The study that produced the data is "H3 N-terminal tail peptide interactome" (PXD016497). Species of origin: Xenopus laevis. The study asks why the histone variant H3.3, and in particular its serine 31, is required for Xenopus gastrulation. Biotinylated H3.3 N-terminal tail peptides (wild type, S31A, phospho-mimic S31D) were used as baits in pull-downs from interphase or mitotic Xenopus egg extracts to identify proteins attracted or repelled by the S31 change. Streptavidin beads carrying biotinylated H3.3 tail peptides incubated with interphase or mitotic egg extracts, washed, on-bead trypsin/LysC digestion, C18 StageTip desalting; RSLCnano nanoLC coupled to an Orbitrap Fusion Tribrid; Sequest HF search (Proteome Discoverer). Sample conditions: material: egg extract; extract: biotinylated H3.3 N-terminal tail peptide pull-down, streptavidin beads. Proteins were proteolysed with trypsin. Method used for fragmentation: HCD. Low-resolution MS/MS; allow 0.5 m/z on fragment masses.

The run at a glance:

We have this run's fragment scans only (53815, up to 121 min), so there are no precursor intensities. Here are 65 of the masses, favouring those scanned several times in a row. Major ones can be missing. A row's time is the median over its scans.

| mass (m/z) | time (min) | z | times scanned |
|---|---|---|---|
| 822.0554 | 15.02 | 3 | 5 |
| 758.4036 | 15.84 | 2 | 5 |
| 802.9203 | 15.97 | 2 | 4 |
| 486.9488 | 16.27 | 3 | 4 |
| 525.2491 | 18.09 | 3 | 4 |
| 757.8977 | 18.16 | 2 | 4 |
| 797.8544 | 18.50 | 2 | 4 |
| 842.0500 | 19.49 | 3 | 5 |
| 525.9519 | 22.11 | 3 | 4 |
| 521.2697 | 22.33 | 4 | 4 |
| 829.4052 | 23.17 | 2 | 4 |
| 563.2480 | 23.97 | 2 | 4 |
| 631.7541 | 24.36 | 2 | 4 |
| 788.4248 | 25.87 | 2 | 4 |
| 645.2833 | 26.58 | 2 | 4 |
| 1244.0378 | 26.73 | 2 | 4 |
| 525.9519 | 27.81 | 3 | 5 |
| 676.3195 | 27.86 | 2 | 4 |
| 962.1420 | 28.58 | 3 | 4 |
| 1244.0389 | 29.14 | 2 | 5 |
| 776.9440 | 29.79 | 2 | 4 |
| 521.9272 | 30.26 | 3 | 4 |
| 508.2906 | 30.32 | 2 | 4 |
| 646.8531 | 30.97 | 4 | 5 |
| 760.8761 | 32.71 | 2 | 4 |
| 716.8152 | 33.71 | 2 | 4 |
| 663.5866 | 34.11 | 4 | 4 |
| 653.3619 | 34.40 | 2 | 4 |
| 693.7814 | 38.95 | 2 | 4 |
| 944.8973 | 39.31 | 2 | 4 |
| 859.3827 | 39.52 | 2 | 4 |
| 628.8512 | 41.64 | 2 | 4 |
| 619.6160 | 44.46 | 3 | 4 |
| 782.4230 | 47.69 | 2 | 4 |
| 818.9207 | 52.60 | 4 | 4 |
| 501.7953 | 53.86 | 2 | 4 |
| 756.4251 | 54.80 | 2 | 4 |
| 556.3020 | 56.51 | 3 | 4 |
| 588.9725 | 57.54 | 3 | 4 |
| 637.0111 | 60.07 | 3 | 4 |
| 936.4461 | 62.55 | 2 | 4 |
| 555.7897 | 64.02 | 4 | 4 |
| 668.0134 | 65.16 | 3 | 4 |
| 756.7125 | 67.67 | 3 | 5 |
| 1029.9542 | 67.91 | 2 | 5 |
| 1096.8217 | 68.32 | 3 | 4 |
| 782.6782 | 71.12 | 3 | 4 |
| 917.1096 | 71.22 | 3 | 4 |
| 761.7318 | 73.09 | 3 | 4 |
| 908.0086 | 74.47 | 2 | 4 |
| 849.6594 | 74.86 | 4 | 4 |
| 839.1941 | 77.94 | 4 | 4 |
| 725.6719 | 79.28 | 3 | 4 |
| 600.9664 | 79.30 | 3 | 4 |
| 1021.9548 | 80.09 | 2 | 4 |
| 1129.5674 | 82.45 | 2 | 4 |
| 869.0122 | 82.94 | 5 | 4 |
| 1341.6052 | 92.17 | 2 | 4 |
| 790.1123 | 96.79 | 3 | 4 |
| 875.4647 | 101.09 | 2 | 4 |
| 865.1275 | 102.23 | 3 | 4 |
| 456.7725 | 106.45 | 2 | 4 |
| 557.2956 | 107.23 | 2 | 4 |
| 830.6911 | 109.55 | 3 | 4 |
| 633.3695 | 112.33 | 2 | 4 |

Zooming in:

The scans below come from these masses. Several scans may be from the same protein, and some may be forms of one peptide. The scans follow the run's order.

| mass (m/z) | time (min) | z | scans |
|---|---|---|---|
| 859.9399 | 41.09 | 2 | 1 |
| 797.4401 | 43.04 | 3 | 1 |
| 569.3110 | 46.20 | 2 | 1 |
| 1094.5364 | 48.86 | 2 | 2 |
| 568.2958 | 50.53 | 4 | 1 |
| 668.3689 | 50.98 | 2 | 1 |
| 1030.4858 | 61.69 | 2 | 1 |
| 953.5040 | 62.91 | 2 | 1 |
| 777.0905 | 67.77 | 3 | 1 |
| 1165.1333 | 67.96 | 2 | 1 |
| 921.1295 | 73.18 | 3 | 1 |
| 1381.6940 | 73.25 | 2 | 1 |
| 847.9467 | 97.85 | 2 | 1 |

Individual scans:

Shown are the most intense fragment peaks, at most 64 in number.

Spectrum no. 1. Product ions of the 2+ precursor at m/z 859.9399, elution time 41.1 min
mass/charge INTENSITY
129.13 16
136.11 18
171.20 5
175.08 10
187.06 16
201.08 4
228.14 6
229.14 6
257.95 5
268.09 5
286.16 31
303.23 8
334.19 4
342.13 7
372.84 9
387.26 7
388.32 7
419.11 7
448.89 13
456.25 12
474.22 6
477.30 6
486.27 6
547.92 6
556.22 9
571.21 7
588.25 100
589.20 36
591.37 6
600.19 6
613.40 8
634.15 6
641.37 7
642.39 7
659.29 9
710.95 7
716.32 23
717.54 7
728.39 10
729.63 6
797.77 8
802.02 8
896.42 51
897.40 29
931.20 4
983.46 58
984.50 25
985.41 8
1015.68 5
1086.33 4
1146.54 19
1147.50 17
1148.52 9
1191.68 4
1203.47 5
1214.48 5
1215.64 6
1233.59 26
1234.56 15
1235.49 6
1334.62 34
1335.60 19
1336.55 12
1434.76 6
Peak identities:
136.11,Imm-Y
175.08,y1
187.06,b2
228.14,y2-H2O
229.14,y2-NH3
268.09,b3-H2O
286.16,b3
342.13,y3-NH3
448.89,y9(2+)
456.25,y4
486.27,b5
556.22,b6-NH3
641.37,y6
728.39,y7
896.42,y9
897.40,y9 13C
983.46,y10
984.50,y10 13C
1146.54,y11
1147.50,y11 13C
1215.64,y12-H2O
1233.59,y12
1234.56,y12 13C
1334.62,y13
1335.60,y13 13C
Match: GEVVTSYSPASNAPIAR, secure

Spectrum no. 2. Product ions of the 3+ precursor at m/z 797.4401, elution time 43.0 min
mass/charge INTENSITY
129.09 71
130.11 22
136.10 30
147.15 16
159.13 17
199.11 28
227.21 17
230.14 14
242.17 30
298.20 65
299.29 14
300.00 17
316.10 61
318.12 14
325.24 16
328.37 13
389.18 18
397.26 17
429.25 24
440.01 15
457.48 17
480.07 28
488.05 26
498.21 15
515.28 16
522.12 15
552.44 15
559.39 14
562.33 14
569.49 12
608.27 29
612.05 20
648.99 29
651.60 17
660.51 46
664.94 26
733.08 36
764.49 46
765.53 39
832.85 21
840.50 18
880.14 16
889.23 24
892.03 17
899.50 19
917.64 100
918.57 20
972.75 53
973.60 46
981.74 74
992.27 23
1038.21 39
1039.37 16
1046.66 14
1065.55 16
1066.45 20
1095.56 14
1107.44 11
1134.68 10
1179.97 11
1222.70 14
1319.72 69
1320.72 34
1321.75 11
Peak identities:
129.09,y1-H2O
147.15,y1
298.20,b3-H2O
316.10,b3
318.12,y3
429.25,b4
612.05,y12(2+) or y19(3+)
660.51,y13(2+)
840.50,y8
889.23,y18(2+)
917.64,y19(2+)
981.74,y20(2+)
1038.21,y21(2+)
1065.55,b22(2+)
1222.70,y12
1319.72,y13
1320.72,y13 13C
Match: DSLIQGNGGTKPPAVDKPAILGNK, probable

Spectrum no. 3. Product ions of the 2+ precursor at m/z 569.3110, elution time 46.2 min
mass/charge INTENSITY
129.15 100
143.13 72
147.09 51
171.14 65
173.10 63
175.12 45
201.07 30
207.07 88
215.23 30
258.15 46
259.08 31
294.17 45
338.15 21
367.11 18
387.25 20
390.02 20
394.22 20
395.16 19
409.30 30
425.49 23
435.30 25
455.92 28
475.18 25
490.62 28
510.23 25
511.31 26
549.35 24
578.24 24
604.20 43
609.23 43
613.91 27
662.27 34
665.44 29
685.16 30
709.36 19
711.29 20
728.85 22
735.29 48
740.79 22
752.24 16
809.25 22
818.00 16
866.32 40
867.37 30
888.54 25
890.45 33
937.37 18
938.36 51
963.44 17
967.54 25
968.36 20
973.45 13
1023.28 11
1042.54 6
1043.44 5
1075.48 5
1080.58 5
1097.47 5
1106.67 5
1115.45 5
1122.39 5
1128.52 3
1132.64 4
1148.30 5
Peak identities:
129.15,y1-H2O
143.13,a2
147.09,y1
171.14,b2
294.17,y2
409.30,y3
510.23,y4
511.31,b6-H2O
609.23,y5
711.29,b8-H2O
809.25,y7
866.32,y8
967.54,y9
973.45,b10-H2O
1080.58,y10
Match: GLTGTVVTDFK, secure

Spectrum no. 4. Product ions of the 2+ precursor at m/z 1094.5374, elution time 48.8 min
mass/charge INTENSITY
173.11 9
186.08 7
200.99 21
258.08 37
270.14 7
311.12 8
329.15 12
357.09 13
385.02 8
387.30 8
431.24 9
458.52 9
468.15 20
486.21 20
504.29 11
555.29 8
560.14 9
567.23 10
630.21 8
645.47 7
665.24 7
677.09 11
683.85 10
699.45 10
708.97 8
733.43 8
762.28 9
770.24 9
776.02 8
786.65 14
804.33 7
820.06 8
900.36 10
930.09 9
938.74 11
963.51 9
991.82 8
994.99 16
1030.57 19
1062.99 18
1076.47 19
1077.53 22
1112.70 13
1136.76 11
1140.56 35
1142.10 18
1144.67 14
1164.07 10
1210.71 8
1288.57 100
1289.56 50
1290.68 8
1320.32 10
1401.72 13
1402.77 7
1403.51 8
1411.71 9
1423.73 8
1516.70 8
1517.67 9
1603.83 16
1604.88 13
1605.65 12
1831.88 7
Peak identities:
173.11,a2
200.99,b2
258.08,b3
329.15,a4
357.09,b4
468.15,b5-H2O
486.21,b5
504.29,y4
567.23,b6-H2O
762.28,y6
900.36,b9
1076.47,y9
1112.70,b11
1288.57,y11
1289.56,y11 13C
1401.72,y12
1402.77,y12 13C
1516.70,y13
1517.67,y13 13C
1603.83,y14
1604.88,y14 13C
1831.88,y16
Match: SLGVEVSDLPDTNVEEDNKK, secure

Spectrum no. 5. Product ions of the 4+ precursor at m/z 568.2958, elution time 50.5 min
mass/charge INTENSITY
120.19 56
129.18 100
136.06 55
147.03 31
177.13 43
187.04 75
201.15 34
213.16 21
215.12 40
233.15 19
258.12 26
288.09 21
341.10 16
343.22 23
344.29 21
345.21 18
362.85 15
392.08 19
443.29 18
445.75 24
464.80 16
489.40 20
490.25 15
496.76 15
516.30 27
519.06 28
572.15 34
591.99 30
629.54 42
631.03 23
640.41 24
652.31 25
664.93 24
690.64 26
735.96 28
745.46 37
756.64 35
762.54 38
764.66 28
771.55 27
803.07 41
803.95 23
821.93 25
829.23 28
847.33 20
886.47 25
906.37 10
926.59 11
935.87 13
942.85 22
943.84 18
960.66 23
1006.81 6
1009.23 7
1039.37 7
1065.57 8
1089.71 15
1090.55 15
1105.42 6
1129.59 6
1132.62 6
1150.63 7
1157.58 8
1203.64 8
Peak identities:
120.19,Imm-F
258.12,b2
445.75,y7(2+)
489.40,y8(2+)
803.07,y6
803.95,y6 13C
1006.81,y18(2+)
1090.55,y9
1203.64,y10
Match: QEPDNTGVLLLLSSIHFQCR, uncertain

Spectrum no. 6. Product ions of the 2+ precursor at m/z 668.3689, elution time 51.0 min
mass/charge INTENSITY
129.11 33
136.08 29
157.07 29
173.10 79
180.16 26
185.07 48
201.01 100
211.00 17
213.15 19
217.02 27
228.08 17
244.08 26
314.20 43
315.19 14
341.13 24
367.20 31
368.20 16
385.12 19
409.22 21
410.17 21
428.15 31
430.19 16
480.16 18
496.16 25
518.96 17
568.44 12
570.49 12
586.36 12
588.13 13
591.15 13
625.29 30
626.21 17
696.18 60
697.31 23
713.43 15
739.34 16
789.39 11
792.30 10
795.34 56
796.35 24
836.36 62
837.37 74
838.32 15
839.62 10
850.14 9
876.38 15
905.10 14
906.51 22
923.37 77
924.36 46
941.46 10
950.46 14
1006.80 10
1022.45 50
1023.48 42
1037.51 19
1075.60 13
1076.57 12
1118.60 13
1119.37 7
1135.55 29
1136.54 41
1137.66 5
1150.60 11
Peak identities:
136.08,Imm-Y
157.07,y1-H2O
173.10,a2
201.01,b2
314.20,b3
385.12,a4
409.22,y3
496.16,y4
568.44,y10(2+)
625.29,y5
696.18,y6
697.31,y6 13C
795.34,y7
796.35,y7 13C
923.37,y8
924.36,y8 13C
1022.45,y9
1135.55,y10
Match: TVLVQVAESAYR, secure

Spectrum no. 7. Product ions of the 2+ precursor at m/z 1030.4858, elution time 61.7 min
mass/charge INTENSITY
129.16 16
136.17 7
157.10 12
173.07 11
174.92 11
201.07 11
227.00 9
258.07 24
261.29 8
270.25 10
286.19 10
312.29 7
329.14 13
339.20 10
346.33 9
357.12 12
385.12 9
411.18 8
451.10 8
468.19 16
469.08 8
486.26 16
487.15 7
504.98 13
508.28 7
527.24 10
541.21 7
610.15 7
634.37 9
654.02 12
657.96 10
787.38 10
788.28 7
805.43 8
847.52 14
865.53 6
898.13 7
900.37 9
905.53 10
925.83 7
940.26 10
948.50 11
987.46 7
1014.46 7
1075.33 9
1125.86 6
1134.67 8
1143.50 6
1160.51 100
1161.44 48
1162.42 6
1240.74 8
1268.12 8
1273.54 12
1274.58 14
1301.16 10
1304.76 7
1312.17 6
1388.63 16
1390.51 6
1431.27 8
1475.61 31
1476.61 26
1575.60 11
Against scan 4, this peptide measures about 128.10 Da lighter. Recurring here: scan 4's b2, b3, b4, b5 and b9. Moved by the same mass: that scan's y6 to 634.37 (y5 here), y9 to 948.50 (y8 here), y11 to 1160.51 (y10 here), y12 to 1273.54 (y11 here), y13 to 1388.63 (y12 here).
Peak identities:
129.16,y1-H2O
173.07,a2
201.07,b2
258.07,b3
261.29,y2
329.14,a4
339.20,b4-H2O
357.12,b4
468.19,b5-H2O
486.26,b5
634.37,y5
787.38,b8
788.28,b8 13C
847.52,y7
900.37,b9
948.50,y8
987.46,y18(2+)
1143.50,y10-NH3
1160.51,y10
1161.44,y10 13C
1273.54,y11
1388.63,y12
1475.61,y13
1476.61,y13 13C
Match: SLGVEVSDLPDTNVEEDNK, secure

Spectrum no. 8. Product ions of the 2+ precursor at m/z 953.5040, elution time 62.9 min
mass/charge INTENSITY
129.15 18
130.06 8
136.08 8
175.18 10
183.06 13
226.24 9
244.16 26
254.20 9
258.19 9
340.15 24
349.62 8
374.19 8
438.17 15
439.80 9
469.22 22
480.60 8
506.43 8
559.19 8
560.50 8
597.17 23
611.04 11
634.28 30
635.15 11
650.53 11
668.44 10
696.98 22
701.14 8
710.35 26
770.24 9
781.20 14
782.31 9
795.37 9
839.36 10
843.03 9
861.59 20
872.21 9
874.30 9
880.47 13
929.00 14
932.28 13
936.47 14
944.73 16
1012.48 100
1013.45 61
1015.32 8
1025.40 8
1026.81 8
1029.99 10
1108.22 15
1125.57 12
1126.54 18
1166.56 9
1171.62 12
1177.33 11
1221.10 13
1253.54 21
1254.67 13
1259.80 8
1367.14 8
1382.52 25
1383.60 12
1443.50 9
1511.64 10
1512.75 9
Peak identities:
175.18,y1
254.20,a3
374.19,y3
710.35,b7
781.20,b8
861.59,y16(2+)
944.73,parent-H2O(2+)
1012.48,y9
1013.45,y9 13C
1125.57,y10
1253.54,y12
1254.67,y12 13C
1382.52,y13
1383.60,y13 13C
1511.64,y14
1512.75,y14 13C
Match: IAPLEEGALPNNLAEAQR, secure

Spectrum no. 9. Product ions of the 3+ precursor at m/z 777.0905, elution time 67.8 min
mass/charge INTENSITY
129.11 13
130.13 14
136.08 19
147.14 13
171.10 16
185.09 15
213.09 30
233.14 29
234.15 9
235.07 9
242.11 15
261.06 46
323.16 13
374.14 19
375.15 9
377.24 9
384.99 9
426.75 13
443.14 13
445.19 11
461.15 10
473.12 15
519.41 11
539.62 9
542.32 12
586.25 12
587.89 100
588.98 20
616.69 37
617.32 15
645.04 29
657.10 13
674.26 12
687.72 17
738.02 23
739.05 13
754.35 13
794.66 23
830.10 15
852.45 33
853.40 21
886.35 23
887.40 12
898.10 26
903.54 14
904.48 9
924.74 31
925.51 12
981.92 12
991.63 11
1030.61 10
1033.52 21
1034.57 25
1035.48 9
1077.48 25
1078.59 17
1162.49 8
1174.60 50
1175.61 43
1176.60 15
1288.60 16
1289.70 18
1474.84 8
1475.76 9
Peak identities:
129.11,y1-H2O
130.13,y1-NH3
136.08,Imm-Y
147.14,y1
171.10,b2
242.11,a3
426.75,y8(2+)
519.41,y5
587.89,y11(2+)
616.69,y17(3+)
645.04,y12(2+)
687.72,y19(3+)
738.02,y14(2+)
794.66,y15(2+)
852.45,y8
853.40,y8 13C
924.74,y17(2+)
981.92,y18(2+)
1030.61,y19(2+)
1077.48,y10
1078.59,y10 13C
1174.60,y11
1175.61,y11 13C
1288.60,y12
1474.84,y14
1475.76,y14 13C
Match: LGVPDPYLSVNPPQPHVSALTK, secure

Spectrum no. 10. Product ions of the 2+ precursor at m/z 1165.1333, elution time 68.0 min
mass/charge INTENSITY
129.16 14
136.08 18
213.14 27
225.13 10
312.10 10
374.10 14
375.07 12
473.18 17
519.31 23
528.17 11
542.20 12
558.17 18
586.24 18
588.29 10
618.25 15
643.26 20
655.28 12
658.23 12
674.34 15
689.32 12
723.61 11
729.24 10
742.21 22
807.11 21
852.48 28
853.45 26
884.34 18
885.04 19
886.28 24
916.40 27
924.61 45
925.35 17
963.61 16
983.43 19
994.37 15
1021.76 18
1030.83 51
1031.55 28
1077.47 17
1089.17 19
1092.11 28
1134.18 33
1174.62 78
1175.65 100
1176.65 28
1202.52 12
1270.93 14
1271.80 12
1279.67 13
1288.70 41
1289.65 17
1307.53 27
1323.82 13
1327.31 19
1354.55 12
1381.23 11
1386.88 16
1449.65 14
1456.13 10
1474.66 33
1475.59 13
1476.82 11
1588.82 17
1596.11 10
The same neutral mass as scan 9, in a different charge state and at about the same time. Recurring here: scan 9's y5, y8, y10, y11, y12, y14, y17(2+) and y19(2+).
Peak identities:
129.16,y1-H2O
136.08,Imm-Y
519.31,y5
618.25,y6
742.21,b7
852.48,y8
924.61,y17(2+)
1030.83,y19(2+)
1077.47,y10
1092.11,b21(2+)
1174.62,y11
1288.70,y12
1289.65,y12 13C
1474.66,y14
1475.59,y14 13C
Match: LGVPDPYLSVNPPQPHVSALTK, secure

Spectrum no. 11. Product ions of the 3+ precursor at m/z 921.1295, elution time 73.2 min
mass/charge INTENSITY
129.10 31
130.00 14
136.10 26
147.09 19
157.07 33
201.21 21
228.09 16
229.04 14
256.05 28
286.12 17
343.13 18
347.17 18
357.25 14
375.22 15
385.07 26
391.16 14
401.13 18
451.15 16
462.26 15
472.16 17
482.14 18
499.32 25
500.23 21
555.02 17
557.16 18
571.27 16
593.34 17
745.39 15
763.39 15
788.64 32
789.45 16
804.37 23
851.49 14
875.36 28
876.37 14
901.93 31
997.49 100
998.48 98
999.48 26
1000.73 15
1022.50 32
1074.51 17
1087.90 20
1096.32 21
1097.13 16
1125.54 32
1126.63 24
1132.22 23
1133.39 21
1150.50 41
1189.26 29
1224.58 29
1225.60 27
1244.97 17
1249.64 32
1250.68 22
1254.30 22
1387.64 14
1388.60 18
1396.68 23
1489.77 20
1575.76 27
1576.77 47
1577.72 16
Peak identities:
129.10,a2 or y1-H2O
136.10,Imm-Y
147.09,y1
157.07,b2
228.09,a3
256.05,b3
286.12,b6(2+)
385.07,b4
391.16,y3
462.26,y4
472.16,a5
482.14,b5-H2O
499.32,y9(2+)
571.27,b6
745.39,y7-H2O or y13(2+)
763.39,y7
788.64,y14(2+)
901.93,y16(2+)
997.49,y9
1096.32,y20(2+)
1125.54,y10
1126.63,y10 13C
1150.50,b22(2+)
1189.26,y22(2+)
1224.58,y11
1225.60,y11 13C
1387.64,y12
1575.76,y14
Match: VGVEDASDSVNISTYVQPHTTVAMLK, secure

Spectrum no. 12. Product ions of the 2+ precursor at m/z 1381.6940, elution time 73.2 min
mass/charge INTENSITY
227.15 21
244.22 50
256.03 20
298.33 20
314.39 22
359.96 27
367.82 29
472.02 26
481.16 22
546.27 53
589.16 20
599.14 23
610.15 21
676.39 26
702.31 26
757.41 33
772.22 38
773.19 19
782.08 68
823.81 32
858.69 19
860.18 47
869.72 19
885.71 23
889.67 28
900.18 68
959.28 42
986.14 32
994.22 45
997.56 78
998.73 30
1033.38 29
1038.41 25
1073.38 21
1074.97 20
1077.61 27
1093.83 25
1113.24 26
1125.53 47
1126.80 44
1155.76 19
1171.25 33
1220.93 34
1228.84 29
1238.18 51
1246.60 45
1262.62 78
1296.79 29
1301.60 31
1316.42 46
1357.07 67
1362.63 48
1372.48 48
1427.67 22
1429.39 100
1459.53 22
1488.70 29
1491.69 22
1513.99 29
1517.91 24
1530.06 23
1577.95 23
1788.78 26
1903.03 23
Peak identities:
256.03,b3
472.02,a5
860.18,b9
900.18,y8
959.28,b10
997.56,y9
998.73,y9 13C
1073.38,b11
1125.53,y10
1372.48,parent-H2O(2+)
1488.70,y13
Match: VGVEDASDSVNISTYVQPHTTVAMLK isolated at M+1, probable

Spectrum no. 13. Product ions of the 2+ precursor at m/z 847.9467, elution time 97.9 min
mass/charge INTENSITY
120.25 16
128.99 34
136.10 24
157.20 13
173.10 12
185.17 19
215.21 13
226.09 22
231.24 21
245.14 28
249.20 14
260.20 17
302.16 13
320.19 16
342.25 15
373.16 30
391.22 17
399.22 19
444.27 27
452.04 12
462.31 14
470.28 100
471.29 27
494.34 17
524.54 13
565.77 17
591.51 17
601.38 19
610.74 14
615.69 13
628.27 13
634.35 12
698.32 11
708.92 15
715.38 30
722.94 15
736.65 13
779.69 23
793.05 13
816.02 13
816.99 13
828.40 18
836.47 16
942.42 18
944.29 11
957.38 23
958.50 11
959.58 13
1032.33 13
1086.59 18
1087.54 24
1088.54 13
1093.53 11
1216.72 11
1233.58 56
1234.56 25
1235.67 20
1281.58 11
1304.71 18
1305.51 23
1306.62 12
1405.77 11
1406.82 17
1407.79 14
Peak identities:
120.25,Imm-F
128.99,y1-H2O
260.20,y2
373.16,y3 or b4-H2O
391.22,b4
444.27,b5-H2O
462.31,b5
470.28,y4
471.29,y4 13C
601.38,y5
698.32,y6-NH3
715.38,y6
828.40,y7
957.38,y8
958.50,y8 13C
1086.59,y9
1233.58,y10
1234.56,y10 13C
1304.71,y11
1305.51,b12-NH3
1306.62,b12-NH3 13C
1405.77,y12
Match: AAFTAFEEINMPLLK, secure

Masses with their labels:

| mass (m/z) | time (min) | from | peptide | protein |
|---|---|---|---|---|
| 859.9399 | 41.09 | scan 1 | GEVVTSYSPASNAPIAR | a variant or close relative of Alpha-aminoadipic semialdehyde dehydrogenase (A0A974E241) |
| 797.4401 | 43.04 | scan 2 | DSLIQGNGGTKPPAVDKPAILGNK | RanBP-type and C3HC4-type zinc finger-containing protein 1 (A0A8J1L4Y5) |
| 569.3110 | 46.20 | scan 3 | GLTGTVVTDFK | RanBP-type and C3HC4-type zinc finger-containing protein 1 (A0A8J1L4Y5) |
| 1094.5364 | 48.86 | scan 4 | SLGVEVSDLPDTNVEEDNKK | bcap31.L |
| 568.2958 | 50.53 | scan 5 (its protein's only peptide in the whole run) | QEPDNTGVLLLLSSIHFQCR (uncertain) | ogt.L, if the peptide is right (rests on one peptide) |
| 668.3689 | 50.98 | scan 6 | TVLVQVAESAYR | slc25a13.L |
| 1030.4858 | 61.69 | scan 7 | SLGVEVSDLPDTNVEEDNK | bcap31.L |
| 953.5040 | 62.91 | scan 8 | IAPLEEGALPNNLAEAQR | slc25a13.L |
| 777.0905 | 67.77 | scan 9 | LGVPDPYLSVNPPQPHVSALTK | RanBP-type and C3HC4-type zinc finger-containing protein 1 (A0A8J1L4Y5) |
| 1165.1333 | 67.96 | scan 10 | LGVPDPYLSVNPPQPHVSALTK | RanBP-type and C3HC4-type zinc finger-containing protein 1 (A0A8J1L4Y5) |
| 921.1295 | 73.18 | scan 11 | VGVEDASDSVNISTYVQPHTTVAMLK | RanBP-type and C3HC4-type zinc finger-containing protein 1 (A0A8J1L4Y5) |
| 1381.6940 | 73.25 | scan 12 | VGVEDASDSVNISTYVQPHTTVAMLK isolated at M+1 | RanBP-type and C3HC4-type zinc finger-containing protein 1 (A0A8J1L4Y5) |
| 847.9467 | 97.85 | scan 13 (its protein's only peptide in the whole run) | AAFTAFEEINMPLLK | ccdc124-b (rests on one peptide) |

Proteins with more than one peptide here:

- Scans 2, 3, 9, 10, 11 and 12: 4 peptides of RanBP-type and C3HC4-type zinc finger-containing protein 1 (LOC108695474, A0A8J1L4Y5). These scans cover residues 48-58, 111-134, 205-230 and 283-304 of its 711 residues.
- Scans 4 and 7: 2 peptides of Endoplasmic reticulum transmembrane protein (bcap31.L, Q6DFT8). These scans cover residues 162-181 of its 244 residues.
- Scans 6 and 8: 2 peptides of MGC69168 protein (slc25a13.L, Q6PCF1). These scans cover residues 292-309 and 320-331 of its 676 residues.